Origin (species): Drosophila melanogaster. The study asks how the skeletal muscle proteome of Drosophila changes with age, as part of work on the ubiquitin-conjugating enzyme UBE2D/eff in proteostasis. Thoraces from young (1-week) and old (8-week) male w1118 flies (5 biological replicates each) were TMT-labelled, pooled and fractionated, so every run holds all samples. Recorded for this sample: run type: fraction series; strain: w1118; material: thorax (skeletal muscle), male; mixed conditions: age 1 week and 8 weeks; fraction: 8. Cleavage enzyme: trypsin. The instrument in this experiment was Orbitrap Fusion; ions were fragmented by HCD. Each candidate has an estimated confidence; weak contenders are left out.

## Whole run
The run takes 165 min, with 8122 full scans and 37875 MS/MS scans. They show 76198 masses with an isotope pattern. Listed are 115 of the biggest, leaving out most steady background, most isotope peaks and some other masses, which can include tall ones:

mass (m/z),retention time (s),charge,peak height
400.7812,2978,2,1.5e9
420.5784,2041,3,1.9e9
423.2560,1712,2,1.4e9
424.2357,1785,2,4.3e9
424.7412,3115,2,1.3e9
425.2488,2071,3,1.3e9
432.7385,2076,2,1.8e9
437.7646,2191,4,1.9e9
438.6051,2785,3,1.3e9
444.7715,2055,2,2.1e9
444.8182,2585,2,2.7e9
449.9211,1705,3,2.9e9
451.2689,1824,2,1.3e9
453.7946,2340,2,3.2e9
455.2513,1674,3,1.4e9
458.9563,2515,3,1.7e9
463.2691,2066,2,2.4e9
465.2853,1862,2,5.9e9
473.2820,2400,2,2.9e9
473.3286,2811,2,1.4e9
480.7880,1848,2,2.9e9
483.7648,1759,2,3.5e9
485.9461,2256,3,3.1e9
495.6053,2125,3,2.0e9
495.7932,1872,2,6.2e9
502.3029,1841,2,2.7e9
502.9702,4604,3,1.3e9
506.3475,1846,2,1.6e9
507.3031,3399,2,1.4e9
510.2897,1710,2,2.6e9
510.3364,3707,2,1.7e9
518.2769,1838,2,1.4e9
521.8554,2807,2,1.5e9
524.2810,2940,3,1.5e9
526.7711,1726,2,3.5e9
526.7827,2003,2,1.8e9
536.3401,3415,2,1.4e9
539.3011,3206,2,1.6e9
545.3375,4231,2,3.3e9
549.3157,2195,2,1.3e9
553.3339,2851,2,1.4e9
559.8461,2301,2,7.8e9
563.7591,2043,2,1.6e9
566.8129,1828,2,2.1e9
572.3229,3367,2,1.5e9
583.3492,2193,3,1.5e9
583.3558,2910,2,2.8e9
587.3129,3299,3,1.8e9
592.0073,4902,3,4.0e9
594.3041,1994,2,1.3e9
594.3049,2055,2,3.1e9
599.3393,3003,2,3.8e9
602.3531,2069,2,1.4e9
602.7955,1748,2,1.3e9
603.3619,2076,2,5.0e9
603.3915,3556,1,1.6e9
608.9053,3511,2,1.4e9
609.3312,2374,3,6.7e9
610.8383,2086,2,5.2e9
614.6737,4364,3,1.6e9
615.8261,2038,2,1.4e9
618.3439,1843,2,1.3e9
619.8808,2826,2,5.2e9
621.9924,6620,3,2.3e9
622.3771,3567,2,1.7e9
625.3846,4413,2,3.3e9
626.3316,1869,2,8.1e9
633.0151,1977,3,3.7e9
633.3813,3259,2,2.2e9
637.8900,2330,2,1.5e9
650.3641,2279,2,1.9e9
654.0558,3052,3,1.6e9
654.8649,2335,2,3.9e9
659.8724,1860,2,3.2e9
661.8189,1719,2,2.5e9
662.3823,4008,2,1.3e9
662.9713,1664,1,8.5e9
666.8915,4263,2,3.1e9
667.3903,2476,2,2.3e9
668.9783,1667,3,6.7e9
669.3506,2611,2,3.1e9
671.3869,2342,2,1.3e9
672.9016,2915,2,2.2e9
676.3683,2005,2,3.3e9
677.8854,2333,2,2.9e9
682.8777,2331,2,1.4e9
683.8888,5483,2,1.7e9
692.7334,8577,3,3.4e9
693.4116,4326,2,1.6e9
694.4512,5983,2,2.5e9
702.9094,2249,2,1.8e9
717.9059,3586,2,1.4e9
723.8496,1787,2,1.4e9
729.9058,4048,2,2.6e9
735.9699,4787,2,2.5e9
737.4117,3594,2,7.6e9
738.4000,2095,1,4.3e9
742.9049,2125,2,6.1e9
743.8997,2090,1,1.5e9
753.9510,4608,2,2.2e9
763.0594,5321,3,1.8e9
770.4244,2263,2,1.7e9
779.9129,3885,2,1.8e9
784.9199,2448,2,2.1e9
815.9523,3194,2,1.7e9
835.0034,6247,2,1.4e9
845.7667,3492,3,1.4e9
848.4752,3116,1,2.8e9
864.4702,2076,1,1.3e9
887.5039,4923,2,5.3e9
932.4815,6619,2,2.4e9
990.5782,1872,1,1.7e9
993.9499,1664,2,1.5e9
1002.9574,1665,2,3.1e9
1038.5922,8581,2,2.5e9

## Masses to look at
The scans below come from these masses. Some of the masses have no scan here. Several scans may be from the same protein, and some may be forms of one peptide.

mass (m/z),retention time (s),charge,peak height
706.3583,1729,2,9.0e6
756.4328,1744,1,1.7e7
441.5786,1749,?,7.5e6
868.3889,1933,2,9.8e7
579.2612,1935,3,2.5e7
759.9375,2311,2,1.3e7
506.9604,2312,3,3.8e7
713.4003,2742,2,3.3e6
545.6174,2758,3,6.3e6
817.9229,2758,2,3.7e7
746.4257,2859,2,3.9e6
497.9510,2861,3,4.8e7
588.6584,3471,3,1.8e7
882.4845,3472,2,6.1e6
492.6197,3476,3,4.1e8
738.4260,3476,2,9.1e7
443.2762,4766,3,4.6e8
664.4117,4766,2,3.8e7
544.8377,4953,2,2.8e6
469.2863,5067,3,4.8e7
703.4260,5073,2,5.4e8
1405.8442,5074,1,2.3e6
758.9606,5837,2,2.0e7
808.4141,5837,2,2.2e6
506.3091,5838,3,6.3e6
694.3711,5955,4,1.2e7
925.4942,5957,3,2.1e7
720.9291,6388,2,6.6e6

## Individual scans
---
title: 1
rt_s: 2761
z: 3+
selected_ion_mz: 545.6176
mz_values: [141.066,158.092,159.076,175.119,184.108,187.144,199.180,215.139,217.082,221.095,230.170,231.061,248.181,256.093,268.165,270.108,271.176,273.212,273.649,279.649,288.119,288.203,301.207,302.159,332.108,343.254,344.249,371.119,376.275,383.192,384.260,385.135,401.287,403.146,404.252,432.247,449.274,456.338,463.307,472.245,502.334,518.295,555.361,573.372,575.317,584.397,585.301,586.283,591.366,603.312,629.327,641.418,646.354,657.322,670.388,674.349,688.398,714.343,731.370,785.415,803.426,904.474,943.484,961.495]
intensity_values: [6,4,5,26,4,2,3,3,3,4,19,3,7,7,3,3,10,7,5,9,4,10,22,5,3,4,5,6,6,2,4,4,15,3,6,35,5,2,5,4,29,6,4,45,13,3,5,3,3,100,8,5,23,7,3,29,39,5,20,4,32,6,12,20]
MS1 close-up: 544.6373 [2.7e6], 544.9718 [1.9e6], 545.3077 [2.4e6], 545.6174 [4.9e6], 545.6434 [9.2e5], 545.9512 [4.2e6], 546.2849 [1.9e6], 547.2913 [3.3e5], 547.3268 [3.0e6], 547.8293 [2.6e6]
Ions assigned:
GT-H2O internal	141.066
y1-NH3	158.092
GT internal	159.076
y1	175.119
TL-CO internal	187.144
TL internal	215.139
TD internal	217.082
tag ion	230.170
DD internal	231.061
DAT-H2O internal	270.108
y2-NH3	271.176
a1	273.212
DAT internal	288.119
y2	288.203
b1	301.207
TDD internal	332.108
y3-NH3	384.260
y3	401.287
TDDA internal	403.146
a2	404.252
b2	432.247
y9-H2O 2+	472.245
y4	502.334
a3	518.295
y5-H2O	555.361
y5	573.372
a4	575.317
b4-H2O	585.301
b4-NH3	586.283
b4	603.312
a5	646.354
b5-NH3	657.322
y6-H2O	670.388
b5	674.349
y6	688.398
b6-NH3	714.343
b6	731.370
y7-H2O	785.415
y7	803.426
y8	904.474
y9-H2O	943.484
y9	961.495
Interpretation: (tmt)-AMNGAGTDDATLIR
Confidence: confident, 99%

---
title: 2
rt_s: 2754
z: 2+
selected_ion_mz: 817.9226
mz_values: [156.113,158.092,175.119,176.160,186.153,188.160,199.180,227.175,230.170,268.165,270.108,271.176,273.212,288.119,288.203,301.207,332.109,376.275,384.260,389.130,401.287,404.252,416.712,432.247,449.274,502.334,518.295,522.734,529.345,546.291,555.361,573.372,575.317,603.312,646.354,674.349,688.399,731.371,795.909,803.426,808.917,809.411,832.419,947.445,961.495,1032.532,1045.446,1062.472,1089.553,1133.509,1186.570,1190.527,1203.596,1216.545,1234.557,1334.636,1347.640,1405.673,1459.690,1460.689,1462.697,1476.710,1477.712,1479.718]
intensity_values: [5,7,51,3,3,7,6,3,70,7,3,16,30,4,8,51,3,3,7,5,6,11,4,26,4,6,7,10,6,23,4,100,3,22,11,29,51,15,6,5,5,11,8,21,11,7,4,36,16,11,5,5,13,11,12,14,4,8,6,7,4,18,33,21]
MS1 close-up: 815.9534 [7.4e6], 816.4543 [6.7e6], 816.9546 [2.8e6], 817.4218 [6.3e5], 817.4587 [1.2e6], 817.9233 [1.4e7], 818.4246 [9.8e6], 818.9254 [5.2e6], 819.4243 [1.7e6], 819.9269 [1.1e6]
Same neutral mass as scan 1, at another charge and at about the same time. Shared peaks include that scan's y1, y2, y3, y4, y5, y6, y7 and y9.
Ions assigned:
y1-NH3	158.092
y1	175.119
LI-CO internal	199.180
LI internal	227.175
tag ion	230.170
DAT-H2O internal	270.108
y2-NH3	271.176
a1	273.212
DAT internal	288.119
y2	288.203
b1	301.207
TDD internal	332.109
y3-NH3	384.260
GTDD internal	389.130
y3	401.287
a2	404.252
b2	432.247
y4	502.334
a3	518.295
b3	546.291
y5-H2O	555.361
y5	573.372
a4	575.317
b4	603.312
a5	646.354
b5	674.349
y6	688.399
b6	731.371
y7	803.426
p-H2O 2+	808.917
p-NH3 2+	809.411
b7	832.419
b8	947.445
y9	961.495
y10	1032.532
b9-NH3	1045.446
b9	1062.472
y11	1089.553
b10	1133.509
y12-NH3	1186.570
y12	1203.596
b11-H2O	1216.545
b11	1234.557
y13	1334.636
b12	1347.640
Interpretation: (tmt)-AMNGAGTDDATLIR
Confidence: confident, 99%

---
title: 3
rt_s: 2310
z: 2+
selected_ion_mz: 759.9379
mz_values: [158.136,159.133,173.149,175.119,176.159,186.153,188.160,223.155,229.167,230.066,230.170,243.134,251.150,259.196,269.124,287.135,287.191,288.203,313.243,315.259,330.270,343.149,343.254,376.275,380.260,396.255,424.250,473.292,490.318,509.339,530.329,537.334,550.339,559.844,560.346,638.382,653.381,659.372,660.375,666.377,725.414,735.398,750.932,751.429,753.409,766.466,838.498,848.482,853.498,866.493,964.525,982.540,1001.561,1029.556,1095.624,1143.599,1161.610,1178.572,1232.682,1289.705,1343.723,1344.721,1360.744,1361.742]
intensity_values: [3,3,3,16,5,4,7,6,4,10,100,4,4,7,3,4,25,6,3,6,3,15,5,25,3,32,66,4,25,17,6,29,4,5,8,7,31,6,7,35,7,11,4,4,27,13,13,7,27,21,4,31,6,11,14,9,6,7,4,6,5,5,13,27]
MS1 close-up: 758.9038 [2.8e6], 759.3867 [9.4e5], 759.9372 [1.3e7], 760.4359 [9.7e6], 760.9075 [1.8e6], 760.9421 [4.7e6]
Ions assigned:
HI-CO internal	223.155
tag ion	230.170
IE internal	243.134
HI internal	251.150
a1	259.196
b1	287.191
y1	376.275
a2	396.255
b2	424.250
y2-NH3	473.292
y2	490.318
a3	509.339
b3	537.334
a4	638.382
y3	653.381
b4	666.377
a5	725.414
b5-H2O	735.398
p-H2O 2+	750.932
p-NH3 2+	751.429
b5	753.409
y4	766.466
a6	838.498
b6-H2O	848.482
y5	853.498
b6	866.493
y6-H2O	964.525
y6	982.540
a7	1001.561
b7	1029.556
y7	1095.624
b8	1143.599
y8	1232.682
Interpretation: (tmt)-GHIESLYNK(tmt)
Confidence: confident, 99%

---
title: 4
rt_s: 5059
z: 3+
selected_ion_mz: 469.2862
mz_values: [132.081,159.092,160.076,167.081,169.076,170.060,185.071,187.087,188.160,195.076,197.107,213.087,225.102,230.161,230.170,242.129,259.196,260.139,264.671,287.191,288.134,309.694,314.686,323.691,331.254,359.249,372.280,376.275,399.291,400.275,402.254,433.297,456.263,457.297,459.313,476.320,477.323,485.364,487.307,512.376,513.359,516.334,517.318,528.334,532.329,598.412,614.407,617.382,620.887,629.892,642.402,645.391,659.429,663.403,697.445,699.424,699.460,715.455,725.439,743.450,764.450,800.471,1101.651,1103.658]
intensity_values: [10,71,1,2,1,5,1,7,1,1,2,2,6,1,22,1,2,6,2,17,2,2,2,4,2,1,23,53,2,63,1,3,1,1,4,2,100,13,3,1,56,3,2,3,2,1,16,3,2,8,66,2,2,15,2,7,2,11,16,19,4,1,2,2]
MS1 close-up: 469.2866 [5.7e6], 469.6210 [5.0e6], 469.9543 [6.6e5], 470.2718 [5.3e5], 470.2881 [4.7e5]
Ions assigned:
W immonium	159.092
y2-H2O 2+	230.161
tag ion	230.170
a1	259.196
TW-CO internal	260.139
b1	287.191
TW internal	288.134
y3-NH3 2+	323.691
y1-NH3	359.249
a2	372.280
y1	376.275
b2	400.275
y2-H2O	459.313
y2	477.323
a3	485.364
b3	513.359
a4	614.407
b4	642.402
y3-H2O	645.391
y3	663.403
a5	715.455
b5-H2O	725.439
b5	743.450
y4	764.450
y7-H2O	1101.651
Interpretation: (tmt)-GLLETWTK(tmt)
Confidence: confident, 99%

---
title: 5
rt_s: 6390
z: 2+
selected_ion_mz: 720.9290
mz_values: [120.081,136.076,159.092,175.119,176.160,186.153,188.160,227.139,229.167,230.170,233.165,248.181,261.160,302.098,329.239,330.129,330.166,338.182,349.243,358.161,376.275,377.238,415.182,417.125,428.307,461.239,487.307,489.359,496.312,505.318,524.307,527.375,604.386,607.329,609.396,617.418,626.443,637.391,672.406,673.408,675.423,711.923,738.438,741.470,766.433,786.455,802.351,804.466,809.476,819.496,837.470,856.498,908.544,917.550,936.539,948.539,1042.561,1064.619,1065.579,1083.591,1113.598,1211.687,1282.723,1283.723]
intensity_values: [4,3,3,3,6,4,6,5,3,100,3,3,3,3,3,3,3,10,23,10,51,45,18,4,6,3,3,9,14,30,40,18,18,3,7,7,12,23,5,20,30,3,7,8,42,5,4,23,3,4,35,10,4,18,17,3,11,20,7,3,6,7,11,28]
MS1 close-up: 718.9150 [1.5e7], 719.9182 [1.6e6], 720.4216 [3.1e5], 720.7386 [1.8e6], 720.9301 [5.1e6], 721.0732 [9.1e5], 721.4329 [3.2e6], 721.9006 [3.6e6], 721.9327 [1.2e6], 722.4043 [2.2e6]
Ions assigned:
F immonium	120.081
tag ion	230.170
FL-CO internal	233.165
FL internal	261.160
a1	349.243
y1	376.275
b1	377.238
FLEA internal	461.239
y2-H2O	487.307
a2	496.312
y2	505.318
b2	524.307
y3	604.386
a3	609.396
b3	637.391
y4	675.423
p-H2O 2+	711.923
a4	738.438
b4	766.433
y5-H2O	786.455
y5	804.466
a5	809.476
b5	837.470
a6	908.544
y6	917.550
b6	936.539
y7	1064.619
b7	1065.579
Interpretation: (tmt)-FFLEAVEK(tmt)
Confidence: confident, 99%

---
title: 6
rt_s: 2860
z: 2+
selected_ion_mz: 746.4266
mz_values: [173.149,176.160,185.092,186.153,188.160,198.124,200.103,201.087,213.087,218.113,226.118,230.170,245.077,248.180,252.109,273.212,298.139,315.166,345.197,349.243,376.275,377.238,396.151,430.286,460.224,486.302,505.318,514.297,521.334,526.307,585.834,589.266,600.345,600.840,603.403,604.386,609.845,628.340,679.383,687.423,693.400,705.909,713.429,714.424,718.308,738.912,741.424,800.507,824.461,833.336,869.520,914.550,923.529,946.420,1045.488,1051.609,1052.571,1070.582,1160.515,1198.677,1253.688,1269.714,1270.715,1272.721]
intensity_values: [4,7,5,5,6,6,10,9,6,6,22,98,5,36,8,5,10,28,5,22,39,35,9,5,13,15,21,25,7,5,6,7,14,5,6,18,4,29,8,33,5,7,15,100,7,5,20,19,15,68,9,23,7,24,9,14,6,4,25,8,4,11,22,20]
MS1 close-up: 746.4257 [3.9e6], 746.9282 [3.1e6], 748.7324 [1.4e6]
Ions assigned:
tag ion	230.170
a1	349.243
y1	376.275
b1	377.238
a2	486.302
y2	505.318
b2	514.297
a3	600.345
y3	604.386
b3	628.340
y4-CH4SO	687.423
a4	713.429
p-CH4SO 2+	714.424
b4	741.424
y5-CH4SO	800.507
b5-CH4SO	824.461
y6-CH4SO	914.550
b6-CH4SO	923.529
y7-CH4SO	1051.609
b7-CH4SO	1052.571
Interpretation: (tmt)-FHNLM(ox)VEK(tmt)
Confidence: confident, 99%

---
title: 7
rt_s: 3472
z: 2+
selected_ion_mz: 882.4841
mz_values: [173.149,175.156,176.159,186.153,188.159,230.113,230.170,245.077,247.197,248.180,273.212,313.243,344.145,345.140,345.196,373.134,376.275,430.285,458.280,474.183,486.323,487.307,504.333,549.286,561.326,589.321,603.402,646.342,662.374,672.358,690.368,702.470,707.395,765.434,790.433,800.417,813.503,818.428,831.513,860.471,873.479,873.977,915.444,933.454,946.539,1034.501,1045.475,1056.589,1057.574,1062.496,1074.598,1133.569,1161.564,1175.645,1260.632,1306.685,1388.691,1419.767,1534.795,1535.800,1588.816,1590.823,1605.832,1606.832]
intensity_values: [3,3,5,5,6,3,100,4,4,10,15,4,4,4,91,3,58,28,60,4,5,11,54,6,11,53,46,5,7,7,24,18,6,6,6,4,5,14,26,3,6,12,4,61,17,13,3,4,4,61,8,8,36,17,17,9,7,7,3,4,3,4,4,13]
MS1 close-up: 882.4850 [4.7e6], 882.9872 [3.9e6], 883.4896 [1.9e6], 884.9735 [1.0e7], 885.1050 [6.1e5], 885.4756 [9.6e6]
Ions assigned:
TQ internal	230.113
tag ion	230.170
DE internal	245.077
DEV internal	344.145
TQD internal	345.140
b1	345.196
QDE internal	373.134
y1	376.275
a2	430.285
b2	458.280
TQDE internal	474.183
y2-H2O	486.323
y2-NH3	487.307
y2	504.333
a3	561.326
b3	589.321
y3	603.402
a4	662.374
b4-H2O	672.358
b4	690.368
y4	702.470
a5	790.433
b5-H2O	800.417
y5-H2O	813.503
b5	818.428
y5	831.513
p-H2O 2+	873.479
p-NH3 2+	873.977
b6-H2O	915.444
b6	933.454
y6	946.539
a7	1034.501
b7-NH3	1045.475
y7-H2O	1056.589
y7-NH3	1057.574
b7	1062.496
y7	1074.598
a8	1133.569
b8	1161.564
y8	1175.645
b9	1260.632
y9	1306.685
b10	1388.691
y10	1419.767
Interpretation: (tmt)-DLMTQDEVVQK(tmt)
Confidence: confident, 99%

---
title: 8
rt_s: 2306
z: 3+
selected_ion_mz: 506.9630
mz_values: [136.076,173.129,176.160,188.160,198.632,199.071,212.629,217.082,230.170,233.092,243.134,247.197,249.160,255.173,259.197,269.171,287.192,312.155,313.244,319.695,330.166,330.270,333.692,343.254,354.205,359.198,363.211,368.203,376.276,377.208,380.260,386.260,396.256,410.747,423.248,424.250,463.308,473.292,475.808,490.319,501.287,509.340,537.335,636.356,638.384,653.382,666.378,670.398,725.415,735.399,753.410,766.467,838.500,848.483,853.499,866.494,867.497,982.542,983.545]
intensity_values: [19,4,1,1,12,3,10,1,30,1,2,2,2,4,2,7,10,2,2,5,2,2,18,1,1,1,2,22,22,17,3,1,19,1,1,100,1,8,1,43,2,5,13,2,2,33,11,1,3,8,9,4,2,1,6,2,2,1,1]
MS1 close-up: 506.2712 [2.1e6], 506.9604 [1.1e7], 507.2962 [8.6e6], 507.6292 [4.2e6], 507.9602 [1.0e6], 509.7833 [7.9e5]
Same neutral mass as scan 3, at another charge and at about the same time. Shared peaks include scan 3's b5, b6, y1, y2, y3, y4, y5 and y6.
Ions assigned:
Y immonium	136.076
ES-H2O internal	199.071
b2 2+	212.629
ES internal	217.082
tag ion	230.170
IE internal	243.134
a1	259.197
b3 2+	269.171
b1	287.192
IES-H2O internal	312.155
IES internal	330.166
b4 2+	333.692
b5-H2O 2+	368.203
y1	376.276
b5 2+	377.208
a2	396.256
b2	424.250
y2-NH3	473.292
y2	490.319
p-NH3 3+	501.287
a3	509.340
b3	537.335
y3-NH3	636.356
a4	638.384
y3	653.382
b4	666.378
a5	725.415
b5-H2O	735.399
b5	753.410
y4	766.467
a6	838.500
b6-H2O	848.483
y5	853.499
b6	866.494
b6 isotope	867.497
y6	982.542
y6 isotope	983.545
Interpretation: (tmt)-GHIESLYNK(tmt)
Confidence: confident, 99%

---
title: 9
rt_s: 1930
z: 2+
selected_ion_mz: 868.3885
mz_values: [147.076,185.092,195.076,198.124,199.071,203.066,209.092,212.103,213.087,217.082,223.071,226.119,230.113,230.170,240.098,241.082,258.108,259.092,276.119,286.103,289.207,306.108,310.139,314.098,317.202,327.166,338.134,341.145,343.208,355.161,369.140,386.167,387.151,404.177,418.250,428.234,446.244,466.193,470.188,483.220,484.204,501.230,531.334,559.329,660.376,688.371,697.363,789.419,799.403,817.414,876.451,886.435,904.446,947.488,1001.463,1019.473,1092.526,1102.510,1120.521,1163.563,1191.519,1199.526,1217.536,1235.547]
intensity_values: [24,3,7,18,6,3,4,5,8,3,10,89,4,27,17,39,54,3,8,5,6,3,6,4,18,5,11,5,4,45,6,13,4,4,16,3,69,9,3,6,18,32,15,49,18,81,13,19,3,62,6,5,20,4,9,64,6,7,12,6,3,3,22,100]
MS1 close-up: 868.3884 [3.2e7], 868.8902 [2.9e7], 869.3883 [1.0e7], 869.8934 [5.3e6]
Ions assigned:
y1	147.076
DP-CO internal	185.092
PQ-CO internal	198.124
ES-H2O internal	199.071
SD internal	203.066
DP internal	213.087
ES internal	217.082
PQ internal	226.119
tag ion	230.170
y2-H2O	258.108
y2-NH3	259.092
y2	276.119
a1	289.207
b1	317.202
DPQ internal	341.145
PQE internal	355.161
y3-H2O	386.167
y3-NH3	387.151
y3	404.177
a2	418.250
b2-H2O	428.234
b2	446.244
DPQE internal	470.188
y4-H2O	483.220
y4-NH3	484.204
y4	501.230
a3	531.334
b3	559.329
a4	660.376
b4	688.371
a5	789.419
b5-H2O	799.403
b5	817.414
a6	876.451
b6-H2O	886.435
b6	904.446
b7-H2O	1001.463
b7	1019.473
a8	1092.526
b8-H2O	1102.510
b8	1120.521
b9-H2O	1217.536
b9	1235.547
Interpretation: (tmt)-SELEESDTDPQEQ
Confidence: confident, 99%

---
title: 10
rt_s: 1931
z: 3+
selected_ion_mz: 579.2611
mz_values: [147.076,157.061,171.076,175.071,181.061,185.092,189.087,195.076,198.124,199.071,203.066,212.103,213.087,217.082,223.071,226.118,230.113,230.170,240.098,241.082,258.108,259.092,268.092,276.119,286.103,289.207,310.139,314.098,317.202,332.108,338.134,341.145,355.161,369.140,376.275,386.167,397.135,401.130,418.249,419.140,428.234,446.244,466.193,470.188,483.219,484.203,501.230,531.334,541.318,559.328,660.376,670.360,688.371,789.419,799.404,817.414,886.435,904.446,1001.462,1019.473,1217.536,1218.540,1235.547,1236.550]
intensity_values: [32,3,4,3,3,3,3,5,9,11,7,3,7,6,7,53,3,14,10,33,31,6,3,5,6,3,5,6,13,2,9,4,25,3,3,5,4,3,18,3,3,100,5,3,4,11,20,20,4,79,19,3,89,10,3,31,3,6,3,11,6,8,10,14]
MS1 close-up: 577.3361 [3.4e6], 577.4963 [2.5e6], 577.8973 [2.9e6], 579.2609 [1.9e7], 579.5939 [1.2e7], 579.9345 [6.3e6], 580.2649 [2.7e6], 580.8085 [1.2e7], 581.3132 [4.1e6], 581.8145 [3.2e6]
The same neutral mass as scan 9, at another charge and at about the same time. Shared peaks include that scan's b4, b5, b6, b7, b9, y1, y2 and y4.
Ions assigned:
y1	147.076
SD-CO internal	175.071
DP-CO internal	185.092
ES-CO internal	189.087
PQ-CO internal	198.124
ES-H2O internal	199.071
SD internal	203.066
DP internal	213.087
ES internal	217.082
PQ internal	226.118
tag ion	230.170
y2-H2O	258.108
y2-NH3	259.092
y2	276.119
a1	289.207
ESD-H2O internal	314.098
b1	317.202
ESD internal	332.108
DPQ internal	341.145
PQE internal	355.161
y3-H2O	386.167
a2	418.249
SDTD internal	419.140
b2-H2O	428.234
b2	446.244
DPQE internal	470.188
y4-H2O	483.219
y4-NH3	484.203
y4	501.230
a3	531.334
b3-H2O	541.318
b3	559.328
a4	660.376
b4-H2O	670.360
b4	688.371
a5	789.419
b5-H2O	799.404
b5	817.414
b6-H2O	886.435
b6	904.446
b7-H2O	1001.462
b7	1019.473
b9-H2O	1217.536
b9-H2O isotope	1218.540
b9	1235.547
b9 isotope	1236.550
Interpretation: (tmt)-SELEESDTDPQEQ
Confidence: confident, 99%

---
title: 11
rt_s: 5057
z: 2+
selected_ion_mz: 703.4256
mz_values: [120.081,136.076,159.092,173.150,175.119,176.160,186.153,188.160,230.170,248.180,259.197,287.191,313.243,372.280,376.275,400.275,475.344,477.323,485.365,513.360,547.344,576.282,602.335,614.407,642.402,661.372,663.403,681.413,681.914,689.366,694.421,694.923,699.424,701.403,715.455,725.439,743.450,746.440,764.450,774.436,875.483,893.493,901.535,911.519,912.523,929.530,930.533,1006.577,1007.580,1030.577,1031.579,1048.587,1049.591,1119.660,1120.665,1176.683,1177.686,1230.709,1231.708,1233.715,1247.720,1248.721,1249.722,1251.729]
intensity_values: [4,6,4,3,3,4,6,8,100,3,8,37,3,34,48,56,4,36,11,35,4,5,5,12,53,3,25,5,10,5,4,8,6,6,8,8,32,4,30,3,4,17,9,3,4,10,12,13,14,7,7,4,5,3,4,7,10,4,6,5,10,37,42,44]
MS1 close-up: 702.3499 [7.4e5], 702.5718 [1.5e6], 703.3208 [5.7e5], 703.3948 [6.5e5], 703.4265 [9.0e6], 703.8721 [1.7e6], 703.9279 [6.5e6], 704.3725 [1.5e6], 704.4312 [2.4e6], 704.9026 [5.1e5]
Same neutral mass as scan 4, at another charge and at about the same time. Shared peaks include that scan's b2, b3, b4, b5, y1, y2, y3 and y4.
Ions assigned:
W immonium	159.092
tag ion	230.170
a1	259.197
b1	287.191
a2	372.280
y1	376.275
b2	400.275
y2	477.323
a3	485.365
b3	513.360
a4	614.407
b4	642.402
y3	663.403
p-H2O 2+	694.421
a5	715.455
b5-H2O	725.439
b5	743.450
y4-H2O	746.440
y4	764.450
y5-H2O	875.483
y5	893.493
a6	901.535
b6-H2O	911.519
b6-H2O isotope	912.523
b6	929.530
b6 isotope	930.533
y6	1006.577
y6 isotope	1007.580
b7	1030.577
b7 isotope	1031.579
y7	1119.660
y7 isotope	1120.665
Interpretation: (tmt)-GLLETWTK(tmt)
Confidence: confident, 99%

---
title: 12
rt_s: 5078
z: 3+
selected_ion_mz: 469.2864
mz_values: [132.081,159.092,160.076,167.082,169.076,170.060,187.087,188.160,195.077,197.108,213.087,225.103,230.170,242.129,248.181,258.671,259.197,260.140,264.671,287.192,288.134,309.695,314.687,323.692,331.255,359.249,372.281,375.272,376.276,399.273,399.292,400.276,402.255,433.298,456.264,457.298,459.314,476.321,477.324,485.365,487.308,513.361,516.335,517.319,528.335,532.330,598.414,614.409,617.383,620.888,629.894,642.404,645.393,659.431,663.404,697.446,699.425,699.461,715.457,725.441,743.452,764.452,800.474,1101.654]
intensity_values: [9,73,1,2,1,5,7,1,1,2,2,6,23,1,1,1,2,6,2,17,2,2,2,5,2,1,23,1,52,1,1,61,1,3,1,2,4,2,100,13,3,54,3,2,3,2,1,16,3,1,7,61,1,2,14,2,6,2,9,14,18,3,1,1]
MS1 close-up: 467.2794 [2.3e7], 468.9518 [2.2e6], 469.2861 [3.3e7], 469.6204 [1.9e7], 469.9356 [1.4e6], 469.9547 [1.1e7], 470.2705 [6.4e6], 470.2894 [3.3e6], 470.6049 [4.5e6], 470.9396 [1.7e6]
Same precursor as scan 4 and at about the same time. Recurring here: scan 4's b2, b3, b4, b5, y1, y2, y3 and y4.
Ions assigned:
W immonium	159.092
tag ion	230.170
a1	259.197
TW-CO internal	260.140
b1	287.192
TW internal	288.134
y3-NH3 2+	323.692
y1-NH3	359.249
a2	372.281
y1	376.276
b2	400.276
y2-H2O	459.314
y2	477.324
a3	485.365
b3	513.361
a4	614.409
b4	642.404
y3-H2O	645.393
y3	663.404
a5	715.457
b5-H2O	725.441
b5	743.452
y4	764.452
y7-H2O	1101.654
Interpretation: (tmt)-GLLETWTK(tmt)
Confidence: confident, 99%

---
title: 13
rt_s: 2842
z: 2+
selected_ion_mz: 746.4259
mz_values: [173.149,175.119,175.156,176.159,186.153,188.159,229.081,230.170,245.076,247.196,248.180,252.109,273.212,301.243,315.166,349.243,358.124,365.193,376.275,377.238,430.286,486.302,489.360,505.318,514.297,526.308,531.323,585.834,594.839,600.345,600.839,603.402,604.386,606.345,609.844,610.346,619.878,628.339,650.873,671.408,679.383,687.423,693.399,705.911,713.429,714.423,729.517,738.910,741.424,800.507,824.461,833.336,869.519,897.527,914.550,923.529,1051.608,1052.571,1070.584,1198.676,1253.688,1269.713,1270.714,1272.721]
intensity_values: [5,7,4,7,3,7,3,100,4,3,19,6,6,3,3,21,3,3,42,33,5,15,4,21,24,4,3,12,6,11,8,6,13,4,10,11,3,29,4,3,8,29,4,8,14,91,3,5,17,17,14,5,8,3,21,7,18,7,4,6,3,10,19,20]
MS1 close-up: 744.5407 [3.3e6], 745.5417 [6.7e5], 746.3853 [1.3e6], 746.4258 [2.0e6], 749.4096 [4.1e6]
The same precursor as scan 6 and at about the same time. The peaks in common include that scan's b1, b2, b3, b4, y1, y2 and y3.
Ions assigned:
tag ion	230.170
a1	349.243
HNL internal	365.193
y1	376.275
b1	377.238
a2	486.302
y2	505.318
b2	514.297
a3	600.345
y3	604.386
b3	628.339
y4-CH4SO	687.423
a4	713.429
p-CH4SO 2+	714.423
b4	741.424
y5-CH4SO	800.507
b5-CH4SO	824.461
y6-CH4SO	914.550
b6-CH4SO	923.529
y7-CH4SO	1051.608
b7-CH4SO	1052.571
Interpretation: (tmt)-FHNLM(ox)VEK(tmt)
Confidence: confident, 99%

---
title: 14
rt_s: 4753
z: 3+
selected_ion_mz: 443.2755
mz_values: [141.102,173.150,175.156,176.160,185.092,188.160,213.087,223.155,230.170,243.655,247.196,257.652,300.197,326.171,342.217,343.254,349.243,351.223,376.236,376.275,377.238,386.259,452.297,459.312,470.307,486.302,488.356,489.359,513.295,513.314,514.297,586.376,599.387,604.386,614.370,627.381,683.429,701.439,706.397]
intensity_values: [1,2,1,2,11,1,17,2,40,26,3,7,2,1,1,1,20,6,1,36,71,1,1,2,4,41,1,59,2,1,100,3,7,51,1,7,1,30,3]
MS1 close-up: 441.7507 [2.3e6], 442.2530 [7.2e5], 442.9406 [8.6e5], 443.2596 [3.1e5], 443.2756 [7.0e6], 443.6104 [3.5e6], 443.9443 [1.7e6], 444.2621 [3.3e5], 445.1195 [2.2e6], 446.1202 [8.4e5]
Ions assigned:
PD-CO internal	185.092
PD internal	213.087
tag ion	230.170
b2 2+	257.652
IPD internal	326.171
y4-H2O 2+	342.217
a1	349.243
y4 2+	351.223
y1	376.275
b1	377.238
a2	486.302
y2	489.359
b2	514.297
y3-H2O	586.376
a3	599.387
y3	604.386
b3	627.381
y4-H2O	683.429
y4	701.439
Interpretation: (tmt)-FHIPDLK(tmt)
Confidence: confident, 99%

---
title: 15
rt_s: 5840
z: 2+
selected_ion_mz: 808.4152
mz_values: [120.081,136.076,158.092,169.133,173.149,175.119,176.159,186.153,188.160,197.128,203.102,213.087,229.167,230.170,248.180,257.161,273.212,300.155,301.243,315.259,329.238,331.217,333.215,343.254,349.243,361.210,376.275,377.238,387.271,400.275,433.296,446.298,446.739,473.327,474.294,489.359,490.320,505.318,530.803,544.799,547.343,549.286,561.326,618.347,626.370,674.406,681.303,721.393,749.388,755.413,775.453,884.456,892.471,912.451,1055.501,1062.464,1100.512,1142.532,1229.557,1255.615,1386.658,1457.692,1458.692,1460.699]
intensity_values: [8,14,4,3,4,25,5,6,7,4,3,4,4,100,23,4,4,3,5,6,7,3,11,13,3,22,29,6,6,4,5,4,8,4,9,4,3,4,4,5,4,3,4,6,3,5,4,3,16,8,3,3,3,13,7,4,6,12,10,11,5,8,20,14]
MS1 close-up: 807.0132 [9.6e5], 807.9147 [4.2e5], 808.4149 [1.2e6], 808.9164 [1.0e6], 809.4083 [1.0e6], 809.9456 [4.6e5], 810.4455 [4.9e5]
Ions assigned:
Y immonium	136.076
y1-NH3	158.092
y1	175.119
tag ion	230.170
y2-NH3	257.161
GEL internal	300.155
a1	333.215
b1	361.210
y3	387.271
a2	446.298
b2	474.294
b3	561.326
b4	618.347
a5	721.393
b5	749.388
a6	884.456
b6	912.451
y9	1055.501
b8	1100.512
y10	1142.532
b9	1229.557
y11	1255.615
Interpretation: (tmt)-MISGMYMGELVR
Confidence: confident, 99%

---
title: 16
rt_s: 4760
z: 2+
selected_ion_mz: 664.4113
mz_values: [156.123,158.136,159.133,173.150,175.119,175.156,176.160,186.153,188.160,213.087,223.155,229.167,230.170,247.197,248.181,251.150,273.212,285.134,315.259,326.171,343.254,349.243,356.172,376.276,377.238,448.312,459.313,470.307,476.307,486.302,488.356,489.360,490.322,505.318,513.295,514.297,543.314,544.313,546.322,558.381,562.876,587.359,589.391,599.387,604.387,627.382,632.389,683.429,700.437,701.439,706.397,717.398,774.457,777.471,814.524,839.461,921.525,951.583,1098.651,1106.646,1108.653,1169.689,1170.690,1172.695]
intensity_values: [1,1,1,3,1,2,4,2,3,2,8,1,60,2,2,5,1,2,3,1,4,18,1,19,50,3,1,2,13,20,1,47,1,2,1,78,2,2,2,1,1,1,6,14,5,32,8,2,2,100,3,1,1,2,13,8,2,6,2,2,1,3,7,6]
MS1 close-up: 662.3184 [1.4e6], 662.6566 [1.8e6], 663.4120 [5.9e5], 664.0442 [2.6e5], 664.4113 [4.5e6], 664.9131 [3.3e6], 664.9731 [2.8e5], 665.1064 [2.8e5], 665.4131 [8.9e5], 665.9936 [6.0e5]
Same neutral mass as scan 14, at another charge and at about the same time. The peaks in common include that scan's b1, b2, b3, y1, y2, y3 and y4.
Ions assigned:
PD internal	213.087
HI-CO internal	223.155
tag ion	230.170
HI internal	251.150
IPD internal	326.171
a1	349.243
y1	376.276
b1	377.238
a2	486.302
y2	489.360
b2	514.297
y3-NH3	587.359
a3	599.387
y3	604.387
b3	627.382
y4-H2O	683.429
y4	701.439
y5	814.524
b5	839.461
y6	951.583
Interpretation: (tmt)-FHIPDLK(tmt)
Confidence: confident, 99%

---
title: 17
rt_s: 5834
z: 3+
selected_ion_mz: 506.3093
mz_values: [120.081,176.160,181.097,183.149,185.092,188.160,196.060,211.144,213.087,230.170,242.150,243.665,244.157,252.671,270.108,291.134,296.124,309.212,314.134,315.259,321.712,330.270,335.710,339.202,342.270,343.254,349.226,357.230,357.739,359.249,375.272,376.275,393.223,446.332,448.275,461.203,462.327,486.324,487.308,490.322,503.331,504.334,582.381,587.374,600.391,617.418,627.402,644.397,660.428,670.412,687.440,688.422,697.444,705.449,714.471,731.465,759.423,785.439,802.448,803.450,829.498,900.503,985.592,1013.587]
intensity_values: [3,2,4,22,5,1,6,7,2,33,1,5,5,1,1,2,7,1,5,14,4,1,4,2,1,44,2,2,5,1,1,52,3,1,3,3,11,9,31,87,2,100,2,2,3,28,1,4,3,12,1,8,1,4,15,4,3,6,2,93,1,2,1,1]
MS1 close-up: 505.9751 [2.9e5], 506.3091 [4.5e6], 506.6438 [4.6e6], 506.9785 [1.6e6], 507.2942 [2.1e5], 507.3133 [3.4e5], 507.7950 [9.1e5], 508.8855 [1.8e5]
Ions assigned:
F immonium	120.081
PL-CO internal	183.149
DP-CO internal	185.092
PL internal	211.144
DP internal	213.087
tag ion	230.170
LQ internal	242.150
y2-NH3 2+	244.157
y2 2+	252.671
PTD-H2O internal	296.124
y3 2+	309.212
PTD internal	314.134
a1	315.259
PLQ internal	339.202
b1	343.254
y4-NH3 2+	349.226
y4 2+	357.739
y1-NH3	359.249
y1	376.275
FPTD internal	461.203
a2	462.327
y2-H2O	486.324
y2-NH3	487.308
b2	490.322
y2	504.334
b3	587.374
y3-NH3	600.391
y3	617.418
a4	660.428
b4-H2O	670.412
b4	688.422
y4-NH3	697.444
y4	714.471
b5-H2O	785.439
b5	803.450
y5	829.498
b6	900.503
a7	985.592
b7	1013.587
Interpretation: (tmt)-LFPTDPLQK(tmt)
Confidence: confident, 99%

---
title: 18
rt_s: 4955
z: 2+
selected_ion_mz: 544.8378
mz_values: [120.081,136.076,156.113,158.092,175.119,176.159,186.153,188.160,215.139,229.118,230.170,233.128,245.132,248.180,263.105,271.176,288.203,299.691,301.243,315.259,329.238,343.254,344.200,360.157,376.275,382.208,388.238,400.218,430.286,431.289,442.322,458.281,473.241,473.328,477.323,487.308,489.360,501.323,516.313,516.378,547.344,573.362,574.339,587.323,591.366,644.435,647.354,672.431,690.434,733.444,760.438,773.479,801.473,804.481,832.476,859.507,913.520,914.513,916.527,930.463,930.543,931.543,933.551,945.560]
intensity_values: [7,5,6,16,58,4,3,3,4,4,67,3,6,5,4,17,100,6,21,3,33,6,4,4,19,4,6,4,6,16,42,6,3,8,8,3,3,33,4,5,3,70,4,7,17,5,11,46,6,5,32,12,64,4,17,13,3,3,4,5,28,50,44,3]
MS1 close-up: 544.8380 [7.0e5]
Ions assigned:
y1-NH3	158.092
y1	175.119
VE internal	229.118
tag ion	230.170
LM internal	245.132
y2-NH3	271.176
y2	288.203
a1	301.243
b1	329.238
LMV internal	344.200
MVE internal	360.157
y3-NH3	400.218
b2	442.322
LMVE internal	473.241
y4	516.313
b3	573.362
a4	644.435
y5	647.354
b4	672.431
y6	760.438
a5	773.479
b5	801.473
Interpretation: (tmt)-VLMVELR
Confidence: confident, 99%

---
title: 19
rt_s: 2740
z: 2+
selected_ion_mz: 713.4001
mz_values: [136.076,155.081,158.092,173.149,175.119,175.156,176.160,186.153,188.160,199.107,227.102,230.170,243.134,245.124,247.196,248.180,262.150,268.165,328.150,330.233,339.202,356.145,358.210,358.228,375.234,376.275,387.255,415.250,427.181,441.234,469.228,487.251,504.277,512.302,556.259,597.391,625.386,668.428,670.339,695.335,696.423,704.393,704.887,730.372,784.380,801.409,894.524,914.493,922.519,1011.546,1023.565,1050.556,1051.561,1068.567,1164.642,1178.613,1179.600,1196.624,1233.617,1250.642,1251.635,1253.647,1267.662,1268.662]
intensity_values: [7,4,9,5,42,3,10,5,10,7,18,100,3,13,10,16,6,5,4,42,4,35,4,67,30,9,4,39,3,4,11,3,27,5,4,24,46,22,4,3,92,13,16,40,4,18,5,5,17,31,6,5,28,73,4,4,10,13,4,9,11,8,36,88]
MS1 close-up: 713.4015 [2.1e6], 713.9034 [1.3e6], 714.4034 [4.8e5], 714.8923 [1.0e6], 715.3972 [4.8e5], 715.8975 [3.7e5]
Ions assigned:
GP internal	155.081
y1-NH3	158.092
y1	175.119
PE-CO internal	199.107
PE internal	227.102
tag ion	230.170
EL internal	243.134
y2-NH3	245.124
y2	262.150
GPL internal	268.165
a1	330.233
GPLA internal	339.202
PEE internal	356.145
y3-NH3	358.210
b1	358.228
y3	375.234
a2	387.255
b2	415.250
APEE internal	427.181
PEEL internal	469.228
y4-NH3	487.251
y4	504.277
b3	512.302
PEELS internal	556.259
a4	597.391
b4	625.386
a5	668.428
b5	696.423
p-H2O 2+	704.393
p-NH3 2+	704.887
y6	730.372
y7-NH3	784.380
y7	801.409
a7	894.524
y8	914.493
b7	922.519
y9	1011.546
a8	1023.565
y10-H2O	1050.556
b8	1051.561
y10	1068.567
b9	1164.642
Interpretation: (tmt)-QGPLAPEELSR
Confidence: confident, 99%

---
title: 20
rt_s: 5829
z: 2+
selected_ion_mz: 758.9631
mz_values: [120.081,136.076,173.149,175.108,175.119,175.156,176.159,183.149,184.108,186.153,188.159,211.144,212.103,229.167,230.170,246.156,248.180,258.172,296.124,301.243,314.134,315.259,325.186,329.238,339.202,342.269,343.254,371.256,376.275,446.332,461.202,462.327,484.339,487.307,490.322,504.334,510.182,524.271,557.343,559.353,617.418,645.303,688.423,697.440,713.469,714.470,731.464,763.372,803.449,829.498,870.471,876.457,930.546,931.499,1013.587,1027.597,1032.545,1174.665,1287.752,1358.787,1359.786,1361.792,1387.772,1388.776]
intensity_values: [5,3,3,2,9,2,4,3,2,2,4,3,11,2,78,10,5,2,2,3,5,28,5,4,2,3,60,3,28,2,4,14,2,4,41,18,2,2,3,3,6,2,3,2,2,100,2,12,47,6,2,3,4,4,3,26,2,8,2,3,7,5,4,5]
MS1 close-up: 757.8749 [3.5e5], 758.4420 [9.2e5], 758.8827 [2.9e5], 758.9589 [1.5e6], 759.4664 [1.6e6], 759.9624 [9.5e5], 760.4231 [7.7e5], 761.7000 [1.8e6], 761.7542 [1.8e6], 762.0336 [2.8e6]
Same neutral mass as scan 17, in a different charge state and at about the same time. The peaks in common include that scan's b4, b5, b7, y1, y2, y3, y4 and y5.
Ions assigned:
F immonium	120.081
PL-CO internal	183.149
PL internal	211.144
tag ion	230.170
PTD-H2O internal	296.124
PTD internal	314.134
a1	315.259
PLQ internal	339.202
b1	343.254
y1	376.275
FPTD internal	461.202
a2	462.327
y2-NH3	487.307
b2	490.322
y2	504.334
PTDPL internal	524.271
y3	617.418
b4	688.423
y4-NH3	697.440
y4	714.470
b5	803.449
y5	829.498
y6	930.546
b7	1013.587
y7	1027.597
y8	1174.665
Interpretation: (tmt)-LFPTDPLQK(tmt)
Confidence: confident, 99%

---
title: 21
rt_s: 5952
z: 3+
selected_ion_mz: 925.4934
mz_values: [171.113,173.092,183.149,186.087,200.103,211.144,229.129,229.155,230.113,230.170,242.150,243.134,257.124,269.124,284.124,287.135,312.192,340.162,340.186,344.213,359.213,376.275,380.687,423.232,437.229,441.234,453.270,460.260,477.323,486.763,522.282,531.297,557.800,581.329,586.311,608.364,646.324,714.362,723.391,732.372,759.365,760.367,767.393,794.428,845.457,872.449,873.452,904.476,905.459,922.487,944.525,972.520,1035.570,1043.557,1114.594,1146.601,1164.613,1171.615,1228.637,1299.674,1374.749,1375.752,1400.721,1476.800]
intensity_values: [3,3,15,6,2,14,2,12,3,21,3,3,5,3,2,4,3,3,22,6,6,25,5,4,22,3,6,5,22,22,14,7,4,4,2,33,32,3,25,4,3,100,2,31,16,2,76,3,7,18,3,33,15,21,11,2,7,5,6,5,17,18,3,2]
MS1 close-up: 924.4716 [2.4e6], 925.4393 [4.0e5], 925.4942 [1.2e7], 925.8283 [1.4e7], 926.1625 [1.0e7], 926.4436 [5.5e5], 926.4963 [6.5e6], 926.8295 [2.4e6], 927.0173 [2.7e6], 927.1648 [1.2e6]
Ions assigned:
VA internal	171.113
TA internal	173.092
PL-CO internal	183.149
AGG internal	186.087
QA internal	200.103
PL internal	211.144
GAT internal	230.113
tag ion	230.170
LQ internal	242.150
LE internal	243.134
AAGG internal	257.124
GGAT internal	287.135
TPL internal	312.192
PLE internal	340.186
b1	359.213
y1	376.275
TPLE internal	441.234
PLEL internal	453.270
b2	460.260
y2	477.323
b3	531.297
PLELQ internal	581.329
y3	608.364
b4	646.324
y4	723.391
a5	732.372
b5	760.367
y5	794.428
a6	845.457
b6	873.452
y6-H2O	904.476
y6-NH3	905.459
y6	922.487
a7	944.525
b7	972.520
y7	1035.570
b8	1043.557
b9	1114.594
y8-H2O	1146.601
y8	1164.613
b10	1171.615
b11	1228.637
b12	1299.674
y10	1374.749
y10 isotope	1375.752
b13	1400.721
Interpretation: (tmt)-ETADNIVAAGGATPLELQADMTK(tmt)
Confidence: confident, 99%

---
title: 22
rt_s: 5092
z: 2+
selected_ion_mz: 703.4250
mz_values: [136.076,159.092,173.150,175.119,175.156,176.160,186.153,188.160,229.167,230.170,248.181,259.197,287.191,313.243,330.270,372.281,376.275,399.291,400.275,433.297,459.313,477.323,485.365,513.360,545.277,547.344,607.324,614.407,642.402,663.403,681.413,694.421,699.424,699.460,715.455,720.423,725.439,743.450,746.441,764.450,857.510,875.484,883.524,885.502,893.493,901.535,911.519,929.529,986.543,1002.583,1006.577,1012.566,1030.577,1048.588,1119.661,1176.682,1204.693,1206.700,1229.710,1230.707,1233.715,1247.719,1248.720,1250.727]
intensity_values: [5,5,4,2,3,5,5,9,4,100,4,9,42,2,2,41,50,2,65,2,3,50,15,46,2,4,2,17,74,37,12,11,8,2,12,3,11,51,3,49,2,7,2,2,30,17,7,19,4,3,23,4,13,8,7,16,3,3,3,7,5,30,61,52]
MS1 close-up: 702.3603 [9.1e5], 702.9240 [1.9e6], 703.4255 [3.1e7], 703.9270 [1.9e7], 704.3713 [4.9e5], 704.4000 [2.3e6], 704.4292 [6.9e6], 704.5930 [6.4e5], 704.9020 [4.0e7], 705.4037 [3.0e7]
The same precursor as scan 11. Recurring here: scan 11's b7, y1, y2, y3, y4, y5, y6 and y7.
Ions assigned:
W immonium	159.092
tag ion	230.170
a1	259.197
b1	287.191
a2	372.281
y1	376.275
b2	400.275
y2-H2O	459.313
y2	477.323
a3	485.365
b3	513.360
a4	614.407
b4	642.402
y3	663.403
p-H2O 2+	694.421
a5	715.455
b5-H2O	725.439
b5	743.450
y4-H2O	746.441
y4	764.450
y5-H2O	875.484
y5	893.493
a6	901.535
b6-H2O	911.519
b6	929.529
a7	1002.583
y6	1006.577
b7-H2O	1012.566
b7	1030.577
y7	1119.661
Interpretation: (tmt)-GLLETWTK(tmt)
Confidence: confident, 99%

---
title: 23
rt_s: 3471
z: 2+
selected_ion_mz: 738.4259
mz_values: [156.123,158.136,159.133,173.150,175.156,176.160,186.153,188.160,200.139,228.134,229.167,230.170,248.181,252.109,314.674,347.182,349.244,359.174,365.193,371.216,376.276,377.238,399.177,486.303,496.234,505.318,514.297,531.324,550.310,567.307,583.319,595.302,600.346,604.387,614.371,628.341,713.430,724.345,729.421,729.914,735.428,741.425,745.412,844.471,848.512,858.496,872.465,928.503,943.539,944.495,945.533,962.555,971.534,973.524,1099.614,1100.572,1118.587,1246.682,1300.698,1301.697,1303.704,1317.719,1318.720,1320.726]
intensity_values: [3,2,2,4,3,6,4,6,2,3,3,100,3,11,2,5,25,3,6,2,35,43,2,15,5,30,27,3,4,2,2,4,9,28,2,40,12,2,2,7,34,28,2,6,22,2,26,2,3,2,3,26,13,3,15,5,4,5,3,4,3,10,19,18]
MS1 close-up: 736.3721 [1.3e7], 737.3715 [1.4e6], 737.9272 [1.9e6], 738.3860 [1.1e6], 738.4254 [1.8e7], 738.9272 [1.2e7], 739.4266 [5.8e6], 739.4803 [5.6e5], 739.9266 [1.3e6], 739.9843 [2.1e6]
Against scan 13, this peptide measures about 16.00 Da lighter. The peaks in common include scan 13's b1, b2, b3, b4, y1, y2 and y3.
Ions assigned:
NL-CO internal	200.139
NL internal	228.134
tag ion	230.170
HN internal	252.109
a1	349.244
NLM internal	359.174
HNL internal	365.193
b4 2+	371.216
y1	376.276
b1	377.238
a2	486.303
HNLM internal	496.234
y2	505.318
b2	514.297
y7 2+	550.310
a3	600.346
y3	604.387
b3	628.341
a4	713.430
p-H2O 2+	729.421
p-NH3 2+	729.914
y4	735.428
b4	741.425
a5	844.471
y5	848.512
b5	872.465
a6	943.539
y6-NH3	945.533
y6	962.555
b6	971.534
y7	1099.614
b7	1100.572
Interpretation: (tmt)-FHNLMVEK(tmt)
Confidence: confident, 99%

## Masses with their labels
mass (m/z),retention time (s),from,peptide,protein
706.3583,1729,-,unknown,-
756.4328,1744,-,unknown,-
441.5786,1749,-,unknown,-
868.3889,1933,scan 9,(tmt)-SELEESDTDPQEQ,Bsg
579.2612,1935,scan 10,(tmt)-SELEESDTDPQEQ,Bsg
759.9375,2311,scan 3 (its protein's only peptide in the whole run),(tmt)-GHIESLYNK(tmt),RH21839p (D2NUK7) (rests on one peptide)
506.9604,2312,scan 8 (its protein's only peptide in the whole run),(tmt)-GHIESLYNK(tmt),RH21839p (D2NUK7) (rests on one peptide)
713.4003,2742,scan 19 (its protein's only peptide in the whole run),(tmt)-QGPLAPEELSR,AT02196p (Q9VZX8) (rests on one peptide)
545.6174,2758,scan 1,(tmt)-AMNGAGTDDATLIR,AnxB10
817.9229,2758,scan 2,(tmt)-AMNGAGTDDATLIR,AnxB10
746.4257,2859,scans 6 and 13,(tmt)-FHNLM(ox)VEK(tmt),Hex-A
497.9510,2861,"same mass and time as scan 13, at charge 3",(tmt)-FHNLM(ox)VEK(tmt),Hex-A
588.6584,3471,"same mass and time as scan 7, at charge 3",(tmt)-DLMTQDEVVQK(tmt),IP16242p (Q29QZ8)
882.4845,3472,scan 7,(tmt)-DLMTQDEVVQK(tmt),IP16242p (Q29QZ8)
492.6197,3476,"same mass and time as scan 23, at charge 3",(tmt)-FHNLMVEK(tmt),Hex-A
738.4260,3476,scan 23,(tmt)-FHNLMVEK(tmt),Hex-A
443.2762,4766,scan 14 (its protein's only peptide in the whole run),(tmt)-FHIPDLK(tmt),Vha44 (rests on one peptide)
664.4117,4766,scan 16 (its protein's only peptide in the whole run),(tmt)-FHIPDLK(tmt),Vha44 (rests on one peptide)
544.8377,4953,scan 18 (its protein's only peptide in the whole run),(tmt)-VLMVELR,aPKC (rests on one peptide)
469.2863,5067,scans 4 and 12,(tmt)-GLLETWTK(tmt),Hex-A
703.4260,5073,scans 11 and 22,(tmt)-GLLETWTK(tmt),Hex-A
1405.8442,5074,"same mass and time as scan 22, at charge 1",(tmt)-GLLETWTK(tmt),Hex-A
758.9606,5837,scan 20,(tmt)-LFPTDPLQK(tmt),IP16242p (Q29QZ8)
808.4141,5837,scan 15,(tmt)-MISGMYMGELVR,Hex-A
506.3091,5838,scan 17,(tmt)-LFPTDPLQK(tmt),IP16242p (Q29QZ8)
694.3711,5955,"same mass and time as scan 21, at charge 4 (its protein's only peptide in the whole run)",(tmt)-ETADNIVAAGGATPLELQADMTK(tmt),LD44221p (Q8SX57) (rests on one peptide)
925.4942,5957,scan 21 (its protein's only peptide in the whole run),(tmt)-ETADNIVAAGGATPLELQADMTK(tmt),LD44221p (Q8SX57) (rests on one peptide)
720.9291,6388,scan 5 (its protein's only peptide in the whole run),(tmt)-FFLEAVEK(tmt),CG8635 (rests on one peptide)

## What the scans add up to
- Scans 4, 6, 11, 12, 13, 15, 22 and 23: 3 peptides of Phosphotransferase (Hex-A, Q9W330). These scans cover residues 237-244, 370-381 and 493-500 of its 541 residues.
- Scans 7, 17 and 20: 2 peptides of IP16242p (Q29QZ8). These scans cover residues 119-127 and 226-236 of its 266 residues.